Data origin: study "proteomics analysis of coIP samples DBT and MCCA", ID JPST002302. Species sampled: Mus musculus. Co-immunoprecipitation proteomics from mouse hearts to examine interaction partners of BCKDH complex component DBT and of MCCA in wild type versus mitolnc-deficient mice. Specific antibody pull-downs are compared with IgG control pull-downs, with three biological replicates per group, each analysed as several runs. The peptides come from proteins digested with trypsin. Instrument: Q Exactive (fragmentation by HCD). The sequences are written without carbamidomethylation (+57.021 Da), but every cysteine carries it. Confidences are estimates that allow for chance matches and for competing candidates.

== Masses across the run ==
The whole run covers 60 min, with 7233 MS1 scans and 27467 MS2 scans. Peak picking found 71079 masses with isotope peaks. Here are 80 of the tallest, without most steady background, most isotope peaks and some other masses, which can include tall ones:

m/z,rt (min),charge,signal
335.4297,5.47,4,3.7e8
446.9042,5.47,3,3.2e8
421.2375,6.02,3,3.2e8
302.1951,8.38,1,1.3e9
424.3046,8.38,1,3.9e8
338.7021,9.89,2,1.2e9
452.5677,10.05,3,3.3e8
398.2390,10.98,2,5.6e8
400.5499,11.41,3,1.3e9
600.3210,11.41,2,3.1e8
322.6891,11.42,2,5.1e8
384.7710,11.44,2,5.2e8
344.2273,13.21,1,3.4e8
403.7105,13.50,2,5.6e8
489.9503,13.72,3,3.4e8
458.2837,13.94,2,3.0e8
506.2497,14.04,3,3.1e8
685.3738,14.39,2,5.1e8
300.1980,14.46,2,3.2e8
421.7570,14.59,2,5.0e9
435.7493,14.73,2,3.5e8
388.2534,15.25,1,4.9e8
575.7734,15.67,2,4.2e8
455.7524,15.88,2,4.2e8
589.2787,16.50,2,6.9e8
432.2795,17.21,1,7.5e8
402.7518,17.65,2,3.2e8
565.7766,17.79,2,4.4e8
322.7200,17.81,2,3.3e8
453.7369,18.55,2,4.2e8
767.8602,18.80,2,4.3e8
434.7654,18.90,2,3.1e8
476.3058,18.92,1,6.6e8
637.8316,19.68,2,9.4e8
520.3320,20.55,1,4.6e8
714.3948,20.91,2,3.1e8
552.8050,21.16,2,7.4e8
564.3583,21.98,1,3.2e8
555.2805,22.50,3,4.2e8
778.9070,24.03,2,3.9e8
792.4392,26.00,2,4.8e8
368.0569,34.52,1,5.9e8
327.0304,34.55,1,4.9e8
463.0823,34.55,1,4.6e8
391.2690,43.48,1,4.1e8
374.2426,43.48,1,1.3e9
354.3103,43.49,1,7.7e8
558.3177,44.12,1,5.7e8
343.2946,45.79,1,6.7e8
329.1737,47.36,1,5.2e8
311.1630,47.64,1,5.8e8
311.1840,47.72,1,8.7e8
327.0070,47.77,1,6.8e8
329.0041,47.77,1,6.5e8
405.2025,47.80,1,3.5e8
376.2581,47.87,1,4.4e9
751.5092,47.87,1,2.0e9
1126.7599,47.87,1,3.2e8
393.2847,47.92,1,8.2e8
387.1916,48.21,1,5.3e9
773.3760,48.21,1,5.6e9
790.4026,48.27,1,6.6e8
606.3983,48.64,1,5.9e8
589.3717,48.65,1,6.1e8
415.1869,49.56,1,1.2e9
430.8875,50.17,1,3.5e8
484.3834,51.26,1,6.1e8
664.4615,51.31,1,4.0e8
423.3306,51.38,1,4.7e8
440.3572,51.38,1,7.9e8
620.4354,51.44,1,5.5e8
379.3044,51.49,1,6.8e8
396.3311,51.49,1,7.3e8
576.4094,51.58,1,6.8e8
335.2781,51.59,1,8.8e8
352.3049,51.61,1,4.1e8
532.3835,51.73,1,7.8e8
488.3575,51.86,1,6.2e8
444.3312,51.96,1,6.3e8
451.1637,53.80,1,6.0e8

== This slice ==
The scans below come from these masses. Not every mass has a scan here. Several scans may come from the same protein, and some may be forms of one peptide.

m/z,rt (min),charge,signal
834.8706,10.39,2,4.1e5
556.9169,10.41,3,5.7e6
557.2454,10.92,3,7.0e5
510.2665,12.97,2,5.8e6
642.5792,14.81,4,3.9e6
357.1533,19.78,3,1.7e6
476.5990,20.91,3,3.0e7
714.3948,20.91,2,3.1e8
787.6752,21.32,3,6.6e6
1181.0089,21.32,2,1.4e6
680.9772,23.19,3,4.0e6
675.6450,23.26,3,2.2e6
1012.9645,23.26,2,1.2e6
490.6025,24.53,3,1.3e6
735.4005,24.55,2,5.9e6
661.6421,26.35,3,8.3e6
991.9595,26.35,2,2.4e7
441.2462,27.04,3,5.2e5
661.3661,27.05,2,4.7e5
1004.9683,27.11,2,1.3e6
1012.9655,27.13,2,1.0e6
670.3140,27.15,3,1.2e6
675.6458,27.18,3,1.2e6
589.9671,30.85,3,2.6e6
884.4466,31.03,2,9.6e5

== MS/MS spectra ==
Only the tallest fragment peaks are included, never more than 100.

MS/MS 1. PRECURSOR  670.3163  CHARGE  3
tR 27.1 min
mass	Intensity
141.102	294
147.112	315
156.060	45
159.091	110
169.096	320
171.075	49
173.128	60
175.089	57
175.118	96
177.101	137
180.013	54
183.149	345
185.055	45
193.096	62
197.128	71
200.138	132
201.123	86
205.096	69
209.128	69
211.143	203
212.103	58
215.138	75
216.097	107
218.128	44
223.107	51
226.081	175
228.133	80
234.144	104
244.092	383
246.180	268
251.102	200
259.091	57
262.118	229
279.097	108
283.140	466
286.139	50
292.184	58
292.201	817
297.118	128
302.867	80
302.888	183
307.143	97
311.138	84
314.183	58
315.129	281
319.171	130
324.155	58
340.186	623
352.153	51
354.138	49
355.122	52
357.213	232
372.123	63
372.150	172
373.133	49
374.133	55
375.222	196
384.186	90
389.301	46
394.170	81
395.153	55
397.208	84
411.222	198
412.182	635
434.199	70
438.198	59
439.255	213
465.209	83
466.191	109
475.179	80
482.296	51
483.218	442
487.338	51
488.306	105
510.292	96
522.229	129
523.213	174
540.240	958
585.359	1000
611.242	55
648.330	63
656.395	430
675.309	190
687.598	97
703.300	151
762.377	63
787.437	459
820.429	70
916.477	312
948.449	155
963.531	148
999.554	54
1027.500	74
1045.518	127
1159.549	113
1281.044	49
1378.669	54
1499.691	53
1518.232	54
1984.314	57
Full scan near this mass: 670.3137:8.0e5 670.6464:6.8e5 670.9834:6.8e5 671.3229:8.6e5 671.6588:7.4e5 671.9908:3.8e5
Possible identities:
1. [Delta:H(2)C(2)]-AANEAGYFNEEMAPIEVK (confidence 0.85)
2. anything else (confidence 0.15)
From: 3-ketoacyl-CoA thiolase, mitochondrial (Acaa2, Q8BWT1)
Fragment assignments:
141.102 → a2
147.112 → y1
169.096 → b2
183.149 → int(PI-CO)
211.143 → int(PI)
216.097 → int(NE-CO)
226.081 → int(NE-H2O)
244.092 → int(NE)
246.180 → y2
259.091 → int(EE)
262.118 → int(FN)
283.140 → b3
297.118 → int(ANE-H2O)
311.138 → int(YF)
315.129 → int(ANE)
340.186 → int(PIE)
355.122 → int(NEE-H2O)
357.213 → y3-H2O
372.150 → int(NEAG)
373.133 → int(NEE)
375.222 → y3
384.186 → a4
394.170 → b4-H2O
395.153 → b4-NH3
411.222 → int(APIE)
412.182 → b4
439.255 → int(PIEV)
465.209 → b5-H2O
466.191 → b5-NH3
483.218 → b5
488.306 → y4
522.229 → b6-H2O
523.213 → b6-NH3
540.240 → b6
585.359 → y5
656.395 → y6
675.309 → a7
703.300 → b7
787.437 → y7
916.477 → y8
1027.500 → y9-H2O
1045.518 → y9

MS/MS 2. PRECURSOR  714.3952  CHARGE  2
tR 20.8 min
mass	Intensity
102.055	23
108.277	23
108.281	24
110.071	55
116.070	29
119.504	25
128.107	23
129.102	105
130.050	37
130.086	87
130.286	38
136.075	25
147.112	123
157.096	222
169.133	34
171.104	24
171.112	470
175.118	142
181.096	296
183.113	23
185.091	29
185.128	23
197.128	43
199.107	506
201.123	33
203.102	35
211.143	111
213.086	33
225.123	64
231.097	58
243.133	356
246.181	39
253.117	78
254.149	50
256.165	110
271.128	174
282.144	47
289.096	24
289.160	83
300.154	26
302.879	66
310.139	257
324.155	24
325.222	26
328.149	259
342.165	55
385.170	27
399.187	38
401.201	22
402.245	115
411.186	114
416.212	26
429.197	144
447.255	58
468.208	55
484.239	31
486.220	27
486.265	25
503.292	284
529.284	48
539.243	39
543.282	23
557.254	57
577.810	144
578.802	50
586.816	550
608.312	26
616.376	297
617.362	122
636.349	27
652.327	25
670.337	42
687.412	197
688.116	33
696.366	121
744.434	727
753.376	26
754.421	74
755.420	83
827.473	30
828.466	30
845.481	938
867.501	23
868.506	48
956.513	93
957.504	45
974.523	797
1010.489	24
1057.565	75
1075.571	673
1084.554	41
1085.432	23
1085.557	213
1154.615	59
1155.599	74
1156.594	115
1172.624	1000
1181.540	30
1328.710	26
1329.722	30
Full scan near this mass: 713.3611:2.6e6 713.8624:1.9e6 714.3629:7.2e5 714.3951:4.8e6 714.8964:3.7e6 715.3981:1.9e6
Possible identities:
1. VGVPTETGALTLNR (confidence 0.99)
From: 3-ketoacyl-CoA thiolase, mitochondrial (Acaa2, Q8BWT1)
Fragment assignments:
102.055 → imm E
129.102 → a2
157.096 → b2
169.133 → int(VP-CO)
171.112 → int(PT-CO)
175.118 → y1
181.096 → int(PT-H2O)
185.128 → int(AL)
197.128 → int(VP)
199.107 → int(PT)
203.102 → int(TE-CO)
213.086 → int(TE-H2O)
231.097 → int(TE)
254.149 → int(GVP)
256.165 → b3
289.160 → y2
310.139 → int(PTE-H2O)
328.149 → int(PTE)
402.245 → y3
429.197 → int(PTET)
486.220 → int(PTETG)
486.265 → y4-NH3
503.292 → y4
529.284 → y10-H2O++
557.254 → int(PTETGA)
577.810 → y11-H2O++
586.816 → y11++
616.376 → y5
636.349 → y12++
687.412 → y6
744.434 → y7
827.473 → y8-H2O
845.481 → y8
956.513 → y9-H2O
957.504 → y9-NH3
974.523 → y9
1057.565 → y10-H2O
1075.571 → y10
1154.615 → y11-H2O
1155.599 → y11-NH3
1172.624 → y11
1328.710 → y13
1329.722 → y13 13C

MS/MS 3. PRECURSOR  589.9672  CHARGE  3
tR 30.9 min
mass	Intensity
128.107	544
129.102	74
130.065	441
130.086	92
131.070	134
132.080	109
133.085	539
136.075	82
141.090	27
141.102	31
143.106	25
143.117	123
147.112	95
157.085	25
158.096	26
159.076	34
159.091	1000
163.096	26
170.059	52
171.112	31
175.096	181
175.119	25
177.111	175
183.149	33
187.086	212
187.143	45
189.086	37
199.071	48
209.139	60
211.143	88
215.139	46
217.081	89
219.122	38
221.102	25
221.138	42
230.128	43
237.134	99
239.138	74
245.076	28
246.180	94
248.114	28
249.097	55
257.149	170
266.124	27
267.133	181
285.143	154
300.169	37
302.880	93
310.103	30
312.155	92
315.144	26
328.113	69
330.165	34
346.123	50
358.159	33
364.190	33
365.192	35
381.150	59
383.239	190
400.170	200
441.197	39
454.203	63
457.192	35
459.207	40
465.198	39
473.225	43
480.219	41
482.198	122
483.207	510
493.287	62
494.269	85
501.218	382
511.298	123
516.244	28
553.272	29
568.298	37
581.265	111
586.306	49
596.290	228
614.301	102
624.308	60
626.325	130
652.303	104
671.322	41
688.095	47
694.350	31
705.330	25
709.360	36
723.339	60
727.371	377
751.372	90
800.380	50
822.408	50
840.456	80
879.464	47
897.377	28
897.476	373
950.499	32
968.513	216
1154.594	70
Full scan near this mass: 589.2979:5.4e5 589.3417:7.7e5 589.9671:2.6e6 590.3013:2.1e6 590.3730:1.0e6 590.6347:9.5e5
Possible identities:
1. [Acetyl]-LEDTLWAGLTDQHVK (confidence 0.90)
From: 3-ketoacyl-CoA thiolase, mitochondrial (Acaa2, Q8BWT1)
Fragment assignments:
128.107 → a1
129.102 → y1-H2O
130.086 → y1-NH3
143.117 → int(GL-CO)
147.112 → y1
159.091 → imm W
171.112 → int(GL)
187.143 → int(TL-CO)
189.086 → int(DT-CO)
199.071 → int(DT-H2O)
209.139 → int(HV-CO)
215.139 → int(TL)
217.081 → int(DT)
237.134 → int(HV)
245.076 → int(ED)
246.180 → y2
257.149 → a2
266.124 → int(QH)
267.133 → b2-H2O
285.143 → b2
300.169 → int(LW)
312.155 → int(DTL-H2O)
315.144 → int(WAG)
328.113 → int(EDT-H2O)
330.165 → int(DTL)
346.123 → int(EDT)
364.190 → y6++
365.192 → int(QHV)
381.150 → int(DQH)
383.239 → y3
400.170 → b3
459.207 → int(EDTL)
473.225 → a4
480.219 → int(DQHV)
482.198 → int(TDQH)
483.207 → b4-H2O
493.287 → y4-H2O
494.269 → y4-NH3
501.218 → b4
511.298 → y4
516.244 → int(DTLW)
586.306 → a5
596.290 → b5-H2O
614.301 → b5
626.325 → y5
709.360 → y6-H2O
727.371 → y6
800.380 → b6
840.456 → y7
879.464 → y8-H2O
897.476 → y8
950.499 → y9-H2O
968.513 → y9
1154.594 → y10

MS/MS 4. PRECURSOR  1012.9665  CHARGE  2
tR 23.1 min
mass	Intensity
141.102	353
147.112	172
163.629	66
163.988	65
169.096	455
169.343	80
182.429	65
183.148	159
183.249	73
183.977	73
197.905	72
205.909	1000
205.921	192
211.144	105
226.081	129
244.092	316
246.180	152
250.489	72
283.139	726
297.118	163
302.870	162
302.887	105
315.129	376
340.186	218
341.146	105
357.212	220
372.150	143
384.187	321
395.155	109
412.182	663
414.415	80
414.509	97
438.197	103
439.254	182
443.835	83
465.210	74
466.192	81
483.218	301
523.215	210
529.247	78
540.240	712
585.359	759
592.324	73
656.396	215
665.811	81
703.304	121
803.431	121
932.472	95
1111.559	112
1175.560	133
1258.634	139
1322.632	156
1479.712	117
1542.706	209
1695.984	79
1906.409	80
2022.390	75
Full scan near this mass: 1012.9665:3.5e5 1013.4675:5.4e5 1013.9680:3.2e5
Relative to scan 1, the neutral mass is about 15.99 Da heavier. Recurring here: scan 1's b4, b5, b6, b7, y1, y2, y5 and y6. Moved by the same mass: that scan's y7 to 803.431, y8 to 932.472.
Possible identities:
1. [Delta:H(2)C(2)]-AANEAGYFNEEM[Oxidation]APIEVK (confidence 0.85)
2. anything else (confidence 0.15)
From: 3-ketoacyl-CoA thiolase, mitochondrial (Acaa2, Q8BWT1)
Fragment assignments:
141.102 → a2
147.112 → y1
169.096 → b2
183.148 → int(PI-CO)
211.144 → int(PI)
226.081 → int(NE-H2O)
244.092 → int(NE)
246.180 → y2
283.139 → b3
297.118 → int(ANE-H2O)
315.129 → int(ANE)
340.186 → int(PIE)
357.212 → y3-H2O
372.150 → int(NEAG)
384.187 → a4
395.155 → b4-NH3
412.182 → b4
439.254 → int(PIEV)
465.210 → b5-H2O
466.192 → b5-NH3
483.218 → b5
523.215 → b6-NH3
540.240 → b6
585.359 → y5
656.396 → y6
703.304 → b7
803.431 → y7
932.472 → y8
1111.559 → y10-CH4SO
1175.560 → y10
1258.634 → y11-CH4SO
1322.632 → y11
1542.706 → y13

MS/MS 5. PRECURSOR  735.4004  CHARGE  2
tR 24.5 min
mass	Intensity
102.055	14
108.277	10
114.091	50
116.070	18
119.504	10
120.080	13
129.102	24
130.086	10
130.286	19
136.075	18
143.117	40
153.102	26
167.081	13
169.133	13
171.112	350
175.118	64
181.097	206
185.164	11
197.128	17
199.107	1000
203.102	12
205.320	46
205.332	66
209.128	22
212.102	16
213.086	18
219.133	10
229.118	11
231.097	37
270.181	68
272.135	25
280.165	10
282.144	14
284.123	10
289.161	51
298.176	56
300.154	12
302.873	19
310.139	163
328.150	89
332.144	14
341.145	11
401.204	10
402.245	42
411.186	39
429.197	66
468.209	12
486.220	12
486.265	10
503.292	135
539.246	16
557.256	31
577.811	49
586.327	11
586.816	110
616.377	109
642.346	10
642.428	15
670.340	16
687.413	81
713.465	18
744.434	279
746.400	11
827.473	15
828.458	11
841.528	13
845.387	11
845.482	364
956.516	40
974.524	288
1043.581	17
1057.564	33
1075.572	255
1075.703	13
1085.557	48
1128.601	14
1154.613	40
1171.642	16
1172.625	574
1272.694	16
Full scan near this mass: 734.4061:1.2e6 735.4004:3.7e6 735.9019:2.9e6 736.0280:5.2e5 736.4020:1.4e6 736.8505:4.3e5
Against scan 2, this peptide measures about 42.01 Da heavier. Recurring here: that scan's y5, y6, y7, y8, y9, y10, y11 and y11++. Moved by the same mass: that scan's b2 to 199.107, b3 to 298.176.
Possible identities:
1. [Acetyl]-VGVPTETGALTLNR (confidence 0.85)
2. anything else (confidence 0.15)
From: 3-ketoacyl-CoA thiolase, mitochondrial (Acaa2, Q8BWT1)
Fragment assignments:
102.055 → imm E
114.091 → a1
169.133 → int(VP-CO)
171.112 → a2
175.118 → y1
181.097 → b2-H2O
197.128 → int(VP)
199.107 → b2
203.102 → int(TE-CO)
213.086 → int(TE-H2O)
231.097 → int(TE)
270.181 → a3
272.135 → y2-NH3
280.165 → b3-H2O
289.161 → y2
298.176 → b3
310.139 → int(PTE-H2O)
328.150 → int(PTE)
332.144 → int(TET)
402.245 → y3
429.197 → int(PTET)
486.220 → int(PTETG)
486.265 → y4-NH3
503.292 → y4
557.256 → int(PTETGA)
577.811 → y11-H2O++
586.816 → y11++
616.377 → y5
687.413 → y6
744.434 → y7
827.473 → y8-H2O
828.458 → y8-NH3
845.482 → y8
956.516 → y9-H2O
974.524 → y9
1057.564 → y10-H2O
1075.572 → y10
1154.613 → y11-H2O
1172.625 → y11

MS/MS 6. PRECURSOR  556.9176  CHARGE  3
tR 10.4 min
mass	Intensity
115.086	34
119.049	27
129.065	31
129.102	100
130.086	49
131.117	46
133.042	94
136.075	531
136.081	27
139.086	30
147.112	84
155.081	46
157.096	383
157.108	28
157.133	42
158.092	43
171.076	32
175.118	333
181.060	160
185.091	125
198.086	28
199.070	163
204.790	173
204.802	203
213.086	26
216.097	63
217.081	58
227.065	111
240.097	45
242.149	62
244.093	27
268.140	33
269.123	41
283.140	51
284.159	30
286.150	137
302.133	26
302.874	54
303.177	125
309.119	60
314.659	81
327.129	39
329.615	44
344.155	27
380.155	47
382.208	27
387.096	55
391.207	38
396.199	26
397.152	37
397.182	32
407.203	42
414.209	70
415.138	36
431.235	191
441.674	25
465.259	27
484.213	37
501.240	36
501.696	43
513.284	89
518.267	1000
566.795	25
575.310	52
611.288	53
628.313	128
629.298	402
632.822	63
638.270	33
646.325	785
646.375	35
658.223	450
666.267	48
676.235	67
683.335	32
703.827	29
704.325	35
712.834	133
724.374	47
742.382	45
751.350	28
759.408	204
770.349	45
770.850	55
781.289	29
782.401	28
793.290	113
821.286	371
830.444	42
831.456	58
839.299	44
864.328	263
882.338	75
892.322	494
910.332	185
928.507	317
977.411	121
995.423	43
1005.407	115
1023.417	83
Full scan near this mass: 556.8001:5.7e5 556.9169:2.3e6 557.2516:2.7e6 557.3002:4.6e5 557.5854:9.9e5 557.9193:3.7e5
Possible identities:
1. EDCDRYALQSQQR (confidence 0.99)
From: 3-ketoacyl-CoA thiolase, mitochondrial (Acaa2, Q8BWT1)
Fragment assignments:
133.042 → imm C(cam)
136.075 → imm Y
157.108 → y1-H2O
158.092 → y1-NH3
175.118 → y1
198.086 → int(QS-H2O)
216.097 → int(QS)
217.081 → a2
227.065 → b2-H2O
242.149 → int(LQ)
286.150 → y2-NH3
303.177 → y2
314.659 → y5-H2O++
329.615 → b5-H2O++
344.155 → int(QSQ)
387.096 → b3-H2O
391.207 → int(RYA)
414.209 → y3-NH3
431.235 → y3
501.240 → y4-NH3
518.267 → y4
566.795 → y9-NH3++
575.310 → y9++
628.313 → y5-H2O
629.298 → y5-NH3
632.822 → y10++
646.325 → y5
658.223 → b5-H2O
676.235 → b5
703.827 → y11-H2O++
704.325 → y11-NH3++
712.834 → y11++
742.382 → y6-NH3
759.408 → y6
770.349 → y12++
770.850 → y12++ 13C
821.286 → b6-H2O
830.444 → y7
839.299 → b6
882.338 → a7
892.322 → b7-H2O
910.332 → b7
995.423 → a8
1005.407 → b8-H2O
1023.417 → b8

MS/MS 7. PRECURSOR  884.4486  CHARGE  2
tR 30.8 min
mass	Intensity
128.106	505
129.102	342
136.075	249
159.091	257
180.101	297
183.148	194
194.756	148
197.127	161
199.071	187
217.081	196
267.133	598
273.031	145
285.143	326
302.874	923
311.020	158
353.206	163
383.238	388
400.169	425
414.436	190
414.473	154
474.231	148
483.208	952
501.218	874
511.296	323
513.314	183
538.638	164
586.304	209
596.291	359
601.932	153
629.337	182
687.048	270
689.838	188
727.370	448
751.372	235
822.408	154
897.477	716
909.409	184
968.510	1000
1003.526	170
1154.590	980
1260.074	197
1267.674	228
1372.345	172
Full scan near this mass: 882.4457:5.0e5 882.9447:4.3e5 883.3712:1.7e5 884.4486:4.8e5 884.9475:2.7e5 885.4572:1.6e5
Same neutral mass as scan 3, at another charge and at about the same time. Shared peaks include that scan's b3, b4, y3, y4, y6, y8, y9 and y10.
Possible identities:
1. [Acetyl]-LEDTLWAGLTDQHVK (confidence 0.90)
From: 3-ketoacyl-CoA thiolase, mitochondrial (Acaa2, Q8BWT1)
Fragment assignments:
128.106 → a1
129.102 → y1-H2O
159.091 → imm W
199.071 → int(DT-H2O)
217.081 → int(DT)
267.133 → b2-H2O
285.143 → b2
383.238 → y3
400.169 → b3
483.208 → b4-H2O
501.218 → b4
511.296 → y4
596.291 → b5-H2O
727.370 → y6
897.477 → y8
968.510 → y9
1154.590 → y10
1267.674 → y11

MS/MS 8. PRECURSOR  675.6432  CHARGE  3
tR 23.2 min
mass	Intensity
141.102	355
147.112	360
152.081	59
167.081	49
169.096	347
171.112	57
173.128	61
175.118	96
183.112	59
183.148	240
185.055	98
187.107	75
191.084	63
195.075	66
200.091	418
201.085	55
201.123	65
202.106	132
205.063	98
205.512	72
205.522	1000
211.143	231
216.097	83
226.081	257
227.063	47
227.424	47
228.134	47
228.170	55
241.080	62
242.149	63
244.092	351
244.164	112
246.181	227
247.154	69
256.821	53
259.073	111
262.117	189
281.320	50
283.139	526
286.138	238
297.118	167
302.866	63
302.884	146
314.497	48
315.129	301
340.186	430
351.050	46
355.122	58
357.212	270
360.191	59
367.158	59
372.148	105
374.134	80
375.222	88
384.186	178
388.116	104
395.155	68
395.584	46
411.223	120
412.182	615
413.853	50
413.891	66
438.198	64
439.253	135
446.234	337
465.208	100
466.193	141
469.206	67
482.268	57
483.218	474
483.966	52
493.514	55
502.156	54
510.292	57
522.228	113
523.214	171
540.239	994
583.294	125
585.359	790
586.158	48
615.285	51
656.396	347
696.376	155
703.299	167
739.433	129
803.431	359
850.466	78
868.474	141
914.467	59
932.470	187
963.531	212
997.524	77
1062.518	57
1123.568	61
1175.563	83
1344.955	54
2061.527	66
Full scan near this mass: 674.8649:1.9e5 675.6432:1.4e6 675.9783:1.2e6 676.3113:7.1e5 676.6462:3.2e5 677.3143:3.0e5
The same neutral mass as scan 4, at another charge and at about the same time. The peaks in common include scan 4's b7, y1, y2, y5, y6, y7, y8 and y10.
Possible identities:
1. [Delta:H(2)C(2)]-AANEAGYFNEEM[Oxidation]APIEVK (confidence 0.90)
From: 3-ketoacyl-CoA thiolase, mitochondrial (Acaa2, Q8BWT1)
Fragment assignments:
141.102 → a2
147.112 → y1
169.096 → b2
183.148 → int(PI-CO)
201.085 → int(EA)
211.143 → int(PI)
216.097 → int(NE-CO)
226.081 → int(NE-H2O)
228.170 → y2-H2O
244.092 → int(NE)
246.181 → y2
262.117 → int(FN)
283.139 → b3
297.118 → int(ANE-H2O)
315.129 → int(ANE)
340.186 → int(PIE)
357.212 → y3-H2O
372.148 → int(NEAG)
375.222 → y3
384.186 → a4
395.155 → b4-NH3
411.223 → int(APIE)
412.182 → b4
439.253 → int(PIEV)
465.208 → b5-H2O
466.193 → b5-NH3
483.218 → b5
522.228 → b6-H2O
523.214 → b6-NH3
540.239 → b6
585.359 → y5
656.396 → y6
703.299 → b7
739.433 → y7-CH4SO
803.431 → y7
868.474 → y8-CH4SO
914.467 → y8-H2O
932.470 → y8
1175.563 → y10

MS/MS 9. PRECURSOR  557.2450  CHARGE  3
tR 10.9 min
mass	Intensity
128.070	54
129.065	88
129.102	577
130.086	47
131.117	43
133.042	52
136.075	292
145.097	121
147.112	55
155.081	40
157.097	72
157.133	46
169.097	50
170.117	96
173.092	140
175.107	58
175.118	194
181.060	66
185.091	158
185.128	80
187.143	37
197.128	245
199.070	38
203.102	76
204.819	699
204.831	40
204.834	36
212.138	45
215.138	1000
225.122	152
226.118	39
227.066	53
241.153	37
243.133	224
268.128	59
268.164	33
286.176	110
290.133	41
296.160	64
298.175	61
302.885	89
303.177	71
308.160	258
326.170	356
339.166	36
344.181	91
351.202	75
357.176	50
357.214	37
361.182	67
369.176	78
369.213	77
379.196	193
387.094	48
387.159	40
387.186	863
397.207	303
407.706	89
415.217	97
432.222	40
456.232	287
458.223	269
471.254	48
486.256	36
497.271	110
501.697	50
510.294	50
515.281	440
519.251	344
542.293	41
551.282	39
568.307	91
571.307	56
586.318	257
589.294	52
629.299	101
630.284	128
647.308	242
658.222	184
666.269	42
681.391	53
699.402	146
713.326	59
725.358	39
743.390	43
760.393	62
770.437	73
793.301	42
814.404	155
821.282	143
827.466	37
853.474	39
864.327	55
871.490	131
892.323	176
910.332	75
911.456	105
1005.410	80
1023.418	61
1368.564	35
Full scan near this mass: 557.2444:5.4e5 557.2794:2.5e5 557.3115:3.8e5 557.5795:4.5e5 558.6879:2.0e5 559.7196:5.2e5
Against scan 6, this peptide measures about 0.98 Da heavier. Shared peaks include that scan's b7, b8, y1 and y2. Moved by the same mass, divided by the ion's charge: that scan's y3 to 432.222, y4 to 519.251, y5 to 647.308, y6 to 760.393, y11++ to 713.326.
Possible identities:
1. EDCDRYALQSQ[Deamidated]QR (confidence 0.90)
2. EDCDRYALQSQQ[Deamidated]R (confidence 0.05)
The site of the modification is ambiguous.
From: 3-ketoacyl-CoA thiolase, mitochondrial (Acaa2, Q8BWT1)
Fragment assignments (best match):
133.042 → imm C(cam)
136.075 → imm Y
175.118 → y1
227.066 → b2-H2O
303.177 → y2
387.094 → b3-H2O
407.706 → y7-NH3++
432.222 → y3
458.223 → int(LQSQ[Deamidated])
519.251 → y4
629.299 → y5-H2O
630.284 → y5-NH3
647.308 → y5
658.222 → b5-H2O
713.326 → y11++
760.393 → y6
814.404 → y7-NH3
821.282 → b6-H2O
892.323 → b7-H2O
910.332 → b7
1005.410 → b8-H2O
1023.418 → b8

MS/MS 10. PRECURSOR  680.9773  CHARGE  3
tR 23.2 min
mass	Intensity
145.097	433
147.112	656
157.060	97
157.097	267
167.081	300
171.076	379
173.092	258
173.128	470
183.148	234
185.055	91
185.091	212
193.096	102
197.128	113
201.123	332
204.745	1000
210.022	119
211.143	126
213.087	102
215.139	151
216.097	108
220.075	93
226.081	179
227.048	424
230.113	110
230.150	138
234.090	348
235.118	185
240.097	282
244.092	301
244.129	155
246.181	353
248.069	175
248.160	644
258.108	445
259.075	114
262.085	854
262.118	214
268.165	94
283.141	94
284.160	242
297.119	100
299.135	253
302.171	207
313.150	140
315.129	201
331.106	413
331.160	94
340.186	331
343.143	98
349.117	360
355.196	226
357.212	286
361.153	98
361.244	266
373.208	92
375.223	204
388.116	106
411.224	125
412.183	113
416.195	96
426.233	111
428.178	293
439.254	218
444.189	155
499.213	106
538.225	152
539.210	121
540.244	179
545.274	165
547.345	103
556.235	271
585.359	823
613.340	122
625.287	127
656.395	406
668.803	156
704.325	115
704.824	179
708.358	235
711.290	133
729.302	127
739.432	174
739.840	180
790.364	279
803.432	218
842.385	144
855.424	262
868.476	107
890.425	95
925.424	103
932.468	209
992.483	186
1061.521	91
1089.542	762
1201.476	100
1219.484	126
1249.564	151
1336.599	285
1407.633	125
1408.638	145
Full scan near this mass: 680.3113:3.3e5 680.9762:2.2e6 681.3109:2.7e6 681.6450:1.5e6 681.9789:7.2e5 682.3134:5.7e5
Relative to scan 4, this peptide measures about 15.99 Da heavier. The peaks in common include that scan's y1, y2, y5, y6, y7 and y8. Moved by the same mass: that scan's b2 to 185.091, b3 to 299.135, b4 to 428.178, b5 to 499.213, b6 to 556.235.
Possible identities:
1. [Acetyl]-AANEAGYFNEEM[Oxidation]APIEVK (confidence 0.80)
2. anything else (confidence 0.20)
From: 3-ketoacyl-CoA thiolase, mitochondrial (Acaa2, Q8BWT1), if the peptide is right
Fragment assignments:
147.112 → y1
157.097 → a2
167.081 → b2-H2O
185.091 → b2
240.097 → int(EAG-H2O)
246.181 → y2
258.108 → int(EAG)
297.119 → int(ANE-H2O)
299.135 → b3
315.129 → int(ANE)
340.186 → int(PIE)
357.212 → y3-H2O
375.223 → y3
411.224 → int(APIE)
428.178 → b4
439.254 → int(PIEV)
499.213 → b5
538.225 → b6-H2O
539.210 → b6-NH3
556.235 → b6
585.359 → y5
656.395 → y6
739.432 → y7-CH4SO
803.432 → y7
868.476 → y8-CH4SO
932.468 → y8
1061.521 → y9

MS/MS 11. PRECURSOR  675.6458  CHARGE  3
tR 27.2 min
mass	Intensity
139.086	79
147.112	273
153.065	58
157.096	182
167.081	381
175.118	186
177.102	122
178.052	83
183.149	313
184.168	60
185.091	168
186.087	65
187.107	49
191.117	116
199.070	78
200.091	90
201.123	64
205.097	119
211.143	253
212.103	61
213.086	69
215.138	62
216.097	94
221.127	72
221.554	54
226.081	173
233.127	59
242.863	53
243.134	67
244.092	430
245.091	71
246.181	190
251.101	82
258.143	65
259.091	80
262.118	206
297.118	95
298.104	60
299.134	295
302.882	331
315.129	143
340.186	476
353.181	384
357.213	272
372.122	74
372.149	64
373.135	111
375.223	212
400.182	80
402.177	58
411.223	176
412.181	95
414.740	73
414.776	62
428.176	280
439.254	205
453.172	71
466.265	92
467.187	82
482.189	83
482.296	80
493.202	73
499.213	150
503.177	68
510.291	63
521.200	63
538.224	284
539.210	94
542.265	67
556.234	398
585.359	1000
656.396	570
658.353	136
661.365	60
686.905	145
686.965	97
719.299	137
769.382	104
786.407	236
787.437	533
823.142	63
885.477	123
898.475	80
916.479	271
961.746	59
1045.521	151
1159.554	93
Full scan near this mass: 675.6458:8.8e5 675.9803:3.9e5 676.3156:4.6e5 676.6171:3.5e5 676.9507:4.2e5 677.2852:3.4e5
Against scan 1, this peptide measures about 15.99 Da heavier. Shared peaks include that scan's y1, y2, y3, y5, y6, y7, y8 and y9. Moved by the same mass: scan 1's b2 to 185.091, b3 to 299.134, b4 to 428.176, b5 to 499.213, b6 to 556.234.
Possible identities:
1. [Acetyl]-AANEAGYFNEEMAPIEVK (confidence 0.90)
From: 3-ketoacyl-CoA thiolase, mitochondrial (Acaa2, Q8BWT1)
Fragment assignments:
147.112 → y1
157.096 → a2
167.081 → b2-H2O
183.149 → int(PI-CO)
185.091 → b2
186.087 → int(AN)
211.143 → int(PI)
215.138 → int(IE-CO)
216.097 → int(NE-CO)
226.081 → int(NE-H2O)
243.134 → int(IE)
244.092 → int(NE)
246.181 → y2
259.091 → int(EE)
262.118 → int(FN)
297.118 → int(ANE-H2O)
299.134 → b3
315.129 → int(ANE)
340.186 → int(PIE)
357.213 → y3-H2O
372.149 → int(NEAG)
373.135 → int(NEE)
375.223 → y3
400.182 → a4
411.223 → int(APIE)
428.176 → b4
439.254 → int(PIEV)
482.189 → b5-NH3
499.213 → b5
538.224 → b6-H2O
539.210 → b6-NH3
556.234 → b6
585.359 → y5
656.396 → y6
719.299 → b7
787.437 → y7
898.475 → y8-H2O
916.479 → y8
1045.521 → y9
1159.554 → y10

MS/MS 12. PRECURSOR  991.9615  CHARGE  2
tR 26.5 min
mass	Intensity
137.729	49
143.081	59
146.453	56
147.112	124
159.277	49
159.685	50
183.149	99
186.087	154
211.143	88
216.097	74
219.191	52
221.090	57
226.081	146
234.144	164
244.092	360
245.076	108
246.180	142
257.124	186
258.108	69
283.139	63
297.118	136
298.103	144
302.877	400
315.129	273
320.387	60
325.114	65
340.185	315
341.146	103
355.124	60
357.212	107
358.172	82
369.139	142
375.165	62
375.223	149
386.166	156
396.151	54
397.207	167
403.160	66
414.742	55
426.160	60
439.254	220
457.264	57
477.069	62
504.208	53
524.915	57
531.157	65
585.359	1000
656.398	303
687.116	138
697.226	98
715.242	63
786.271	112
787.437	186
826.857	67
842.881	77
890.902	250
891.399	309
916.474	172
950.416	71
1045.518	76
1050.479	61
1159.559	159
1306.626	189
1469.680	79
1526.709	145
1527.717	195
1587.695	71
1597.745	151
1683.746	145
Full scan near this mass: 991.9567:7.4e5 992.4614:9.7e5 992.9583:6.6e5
Against scan 1, the neutral mass is about 26.02 Da lighter. The peaks in common include scan 1's y1, y2, y3, y5, y6, y7, y8 and y9. Moved by the same mass: that scan's b2 to 143.081, b3 to 257.124, b4 to 386.166.
Possible identities:
1. AANEAGYFNEEMAPIEVK (confidence 0.99)
From: 3-ketoacyl-CoA thiolase, mitochondrial (Acaa2, Q8BWT1)
Fragment assignments:
143.081 → b2
147.112 → y1
246.180 → y2
257.124 → b3
258.108 → int(EAG)
297.118 → int(ANE-H2O)
315.129 → int(ANE)
340.185 → int(PIE)
357.212 → y3-H2O
358.172 → a4
369.139 → b4-NH3
375.223 → y3
386.166 → b4
439.254 → int(PIEV)
585.359 → y5
656.398 → y6
787.437 → y7
916.474 → y8
1045.518 → y9
1159.559 → y10
1306.626 → y11
1469.680 → y12
1526.709 → y13
1527.717 → y13 13C
1597.745 → y14

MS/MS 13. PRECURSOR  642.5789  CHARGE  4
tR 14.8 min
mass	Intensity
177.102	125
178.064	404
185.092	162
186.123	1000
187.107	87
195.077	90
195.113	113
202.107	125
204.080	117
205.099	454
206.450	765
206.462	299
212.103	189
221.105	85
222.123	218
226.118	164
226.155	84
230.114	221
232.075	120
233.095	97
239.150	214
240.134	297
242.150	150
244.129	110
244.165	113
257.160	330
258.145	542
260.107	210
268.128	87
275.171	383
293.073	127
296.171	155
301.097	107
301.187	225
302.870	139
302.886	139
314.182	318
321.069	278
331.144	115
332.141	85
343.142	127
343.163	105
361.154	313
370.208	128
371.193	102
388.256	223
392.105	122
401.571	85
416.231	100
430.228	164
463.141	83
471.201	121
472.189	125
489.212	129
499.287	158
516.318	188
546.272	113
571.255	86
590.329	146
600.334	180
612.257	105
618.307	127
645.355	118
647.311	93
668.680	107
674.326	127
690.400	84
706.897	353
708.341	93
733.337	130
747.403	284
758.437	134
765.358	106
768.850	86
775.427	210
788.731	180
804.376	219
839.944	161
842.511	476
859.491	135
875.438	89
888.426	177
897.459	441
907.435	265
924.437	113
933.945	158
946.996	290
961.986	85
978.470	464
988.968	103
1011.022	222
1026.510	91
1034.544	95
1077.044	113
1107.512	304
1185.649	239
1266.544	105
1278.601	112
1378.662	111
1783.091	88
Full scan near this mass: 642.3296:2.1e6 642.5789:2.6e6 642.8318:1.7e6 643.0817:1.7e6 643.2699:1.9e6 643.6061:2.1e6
Possible identities:
1. GKQTMQVDEHARPQTTLEQLQK via the M+1 peak (confidence 0.90)
From: 3-ketoacyl-CoA thiolase, mitochondrial (Acaa2, Q8BWT1)
Fragment assignments:
186.123 → b2
257.160 → y2-H2O
258.145 → y2-NH3
275.171 → y2
296.171 → b3-H2O
314.182 → b3
343.142 → int(QTM-H2O)
343.163 → int(QVD)
361.154 → int(QTM)
370.208 → int(QLQ)
371.193 → int(LEQ)
388.256 → y3
489.212 → int(QTMQ)
499.287 → y4-NH3
516.318 → y4
546.272 → b5
645.355 → y5
674.326 → b6
706.897 → y12++
758.437 → y6
775.427 → y13++
839.944 → y14++
859.491 → y7
888.426 → b8
897.459 → y15++
946.996 → y16++
1011.022 → y17++
1185.649 → y10

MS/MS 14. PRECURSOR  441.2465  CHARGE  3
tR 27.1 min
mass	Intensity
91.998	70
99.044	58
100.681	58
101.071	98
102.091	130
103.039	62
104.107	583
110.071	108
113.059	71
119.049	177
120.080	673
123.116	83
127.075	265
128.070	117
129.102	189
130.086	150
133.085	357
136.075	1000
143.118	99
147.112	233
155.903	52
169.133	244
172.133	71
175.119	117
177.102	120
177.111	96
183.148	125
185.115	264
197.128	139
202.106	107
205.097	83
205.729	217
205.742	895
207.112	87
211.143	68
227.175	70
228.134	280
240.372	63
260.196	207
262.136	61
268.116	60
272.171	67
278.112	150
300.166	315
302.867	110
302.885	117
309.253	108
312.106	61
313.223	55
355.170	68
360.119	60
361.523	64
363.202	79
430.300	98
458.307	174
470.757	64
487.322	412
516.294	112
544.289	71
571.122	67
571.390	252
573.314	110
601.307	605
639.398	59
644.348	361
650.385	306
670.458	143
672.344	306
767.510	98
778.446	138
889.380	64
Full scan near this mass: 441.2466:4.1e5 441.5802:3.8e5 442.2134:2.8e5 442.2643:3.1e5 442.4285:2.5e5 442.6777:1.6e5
Possible identities:
1. [Acetyl]-RTPFGAYGGLLK (confidence 0.85)
2. anything else (confidence 0.15)
From: 3-ketoacyl-CoA thiolase, mitochondrial (Acaa2, Q8BWT1)
Fragment assignments:
120.080 → imm F
129.102 → y1-H2O
130.086 → y1-NH3
136.075 → imm Y
147.112 → y1
228.134 → int(GGL)
260.196 → y2
272.171 → a2
278.112 → int(YGG)
300.166 → b2
430.300 → y4
487.322 → y5
516.294 → a4
544.289 → b4
573.314 → a5
601.307 → b5
644.348 → a6
650.385 → y6
672.344 → b6
778.446 → y8

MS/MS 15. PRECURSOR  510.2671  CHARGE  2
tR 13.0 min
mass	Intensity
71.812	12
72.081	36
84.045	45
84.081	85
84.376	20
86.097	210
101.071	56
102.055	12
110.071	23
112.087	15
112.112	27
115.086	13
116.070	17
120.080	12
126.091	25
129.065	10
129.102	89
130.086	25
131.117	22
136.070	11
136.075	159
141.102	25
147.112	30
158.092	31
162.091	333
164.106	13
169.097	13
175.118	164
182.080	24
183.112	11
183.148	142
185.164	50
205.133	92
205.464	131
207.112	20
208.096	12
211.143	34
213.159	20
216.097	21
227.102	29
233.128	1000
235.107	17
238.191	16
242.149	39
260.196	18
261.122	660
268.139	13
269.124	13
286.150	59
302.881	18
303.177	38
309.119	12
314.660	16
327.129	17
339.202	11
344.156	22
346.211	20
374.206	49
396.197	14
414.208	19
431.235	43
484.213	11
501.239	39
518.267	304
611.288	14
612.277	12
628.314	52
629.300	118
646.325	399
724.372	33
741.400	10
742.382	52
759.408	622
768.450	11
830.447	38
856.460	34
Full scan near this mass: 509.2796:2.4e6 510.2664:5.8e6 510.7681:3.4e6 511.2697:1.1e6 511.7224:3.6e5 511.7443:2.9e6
Compared with scan 6, the neutral mass is about 649.21 Da lighter. Recurring here: that scan's y1, y2, y3, y4, y5, y6 and y7. Shifted by that mass: scan 6's b7 to 261.122 (b2 here), b8 to 374.206 (b3 here).
Possible identities:
1. [Delta:H(2)C(2)]-YALQSQQR (confidence 0.80)
2. anything else (confidence 0.20)
From: 3-ketoacyl-CoA thiolase, mitochondrial (Acaa2, Q8BWT1), if the peptide is right
Fragment assignments:
84.045 → imm Q-NH3
86.097 → imm L/I
101.071 → imm Q
112.087 → imm R-NH3
136.075 → imm Y
158.092 → y1-NH3
162.091 → a1
175.118 → y1
216.097 → int(QS)
233.128 → a2
242.149 → int(LQ)
261.122 → b2
286.150 → y2-NH3
303.177 → y2
314.660 → y5-H2O++
344.156 → int(QSQ)
346.211 → a3
374.206 → b3
414.208 → y3-NH3
431.235 → y3
501.239 → y4-NH3
518.267 → y4
628.314 → y5-H2O
629.300 → y5-NH3
646.325 → y5
741.400 → y6-H2O
742.382 → y6-NH3
759.408 → y6
830.447 → y7

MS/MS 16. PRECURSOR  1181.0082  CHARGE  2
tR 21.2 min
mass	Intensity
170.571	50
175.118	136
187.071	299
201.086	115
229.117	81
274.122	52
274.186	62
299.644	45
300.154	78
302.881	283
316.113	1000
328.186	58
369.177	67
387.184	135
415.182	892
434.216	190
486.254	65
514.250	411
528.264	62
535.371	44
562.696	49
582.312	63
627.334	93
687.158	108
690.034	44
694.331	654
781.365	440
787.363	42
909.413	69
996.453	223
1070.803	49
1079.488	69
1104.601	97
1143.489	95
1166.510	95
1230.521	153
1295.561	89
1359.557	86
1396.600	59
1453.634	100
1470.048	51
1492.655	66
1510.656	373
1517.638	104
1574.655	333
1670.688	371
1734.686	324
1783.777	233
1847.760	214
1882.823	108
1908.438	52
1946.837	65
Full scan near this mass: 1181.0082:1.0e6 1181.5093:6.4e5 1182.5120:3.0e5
Possible identities:
1. DAEVVLCGGTESM[Oxidation]SQSPYCVR (confidence 0.99)
From: 3-ketoacyl-CoA thiolase, mitochondrial (Acaa2, Q8BWT1)
Fragment assignments:
175.118 → y1
187.071 → b2
201.086 → int(AE)
229.117 → int(EV)
274.122 → int(LC)
274.186 → y2
300.154 → int(AEV)
316.113 → b3
328.186 → int(EVV)
387.184 → a4
415.182 → b4
434.216 → y3
486.254 → a5
514.250 → b5
627.334 → b6
694.331 → y5
781.365 → y6
787.363 → b7
909.413 → y7
996.453 → y8
1079.488 → y9-CH4SO
1143.489 → y9
1230.521 → y10
1295.561 → y11-CH4SO
1359.557 → y11
1453.634 → y13-CH4SO
1510.656 → y14-CH4SO
1517.638 → y13
1574.655 → y14
1670.688 → y15-CH4SO
1734.686 → y15
1783.777 → y16-CH4SO
1847.760 → y16
1946.837 → y17

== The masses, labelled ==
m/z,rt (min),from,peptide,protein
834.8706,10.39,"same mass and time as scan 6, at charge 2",EDCDRYALQSQQR,Acaa2
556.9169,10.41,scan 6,EDCDRYALQSQQR,Acaa2
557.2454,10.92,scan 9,EDCDRYALQSQ[Deamidated]QR (site uncertain),Acaa2
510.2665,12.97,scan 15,[Delta:H(2)C(2)]-YALQSQQR (uncertain),"Acaa2, if the peptide is right"
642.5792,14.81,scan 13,GKQTMQVDEHARPQTTLEQLQK via the M+1 peak,Acaa2
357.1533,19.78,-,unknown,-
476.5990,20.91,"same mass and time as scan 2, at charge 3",VGVPTETGALTLNR,Acaa2
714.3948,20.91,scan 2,VGVPTETGALTLNR,Acaa2
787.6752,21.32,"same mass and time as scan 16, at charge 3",DAEVVLCGGTESM[Oxidation]SQSPYCVR,Acaa2
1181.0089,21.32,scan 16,DAEVVLCGGTESM[Oxidation]SQSPYCVR,Acaa2
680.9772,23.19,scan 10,[Acetyl]-AANEAGYFNEEM[Oxidation]APIEVK (uncertain),"Acaa2, if the peptide is right"
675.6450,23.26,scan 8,[Delta:H(2)C(2)]-AANEAGYFNEEM[Oxidation]APIEVK,Acaa2
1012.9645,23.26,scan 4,[Delta:H(2)C(2)]-AANEAGYFNEEM[Oxidation]APIEVK,Acaa2
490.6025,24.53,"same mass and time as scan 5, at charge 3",[Acetyl]-VGVPTETGALTLNR,Acaa2
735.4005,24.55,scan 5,[Acetyl]-VGVPTETGALTLNR,Acaa2
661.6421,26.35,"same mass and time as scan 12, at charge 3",AANEAGYFNEEMAPIEVK,Acaa2
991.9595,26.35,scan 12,AANEAGYFNEEMAPIEVK,Acaa2
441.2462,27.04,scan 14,[Acetyl]-RTPFGAYGGLLK,Acaa2
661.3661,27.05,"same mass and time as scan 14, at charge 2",[Acetyl]-RTPFGAYGGLLK,Acaa2
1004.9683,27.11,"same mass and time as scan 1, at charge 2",[Delta:H(2)C(2)]-AANEAGYFNEEMAPIEVK,Acaa2
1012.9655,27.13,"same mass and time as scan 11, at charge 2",[Acetyl]-AANEAGYFNEEMAPIEVK,Acaa2
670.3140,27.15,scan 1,[Delta:H(2)C(2)]-AANEAGYFNEEMAPIEVK,Acaa2
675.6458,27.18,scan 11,[Acetyl]-AANEAGYFNEEMAPIEVK,Acaa2
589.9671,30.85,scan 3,[Acetyl]-LEDTLWAGLTDQHVK,Acaa2
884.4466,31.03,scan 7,[Acetyl]-LEDTLWAGLTDQHVK,Acaa2

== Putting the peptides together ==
- Scans 1, 2, 3, 4, 5, 6, 7, 8, 9, 11, 12, 13, 14 and 16: 7 peptides of 3-ketoacyl-CoA thiolase, mitochondrial (Acaa2, Q8BWT1). These scans cover residues 14-25, 77-90, 110-130, 144-158, 177-189, 192-209 and 213-234 of its 397 residues. Scans 10 and 15 may belong here too.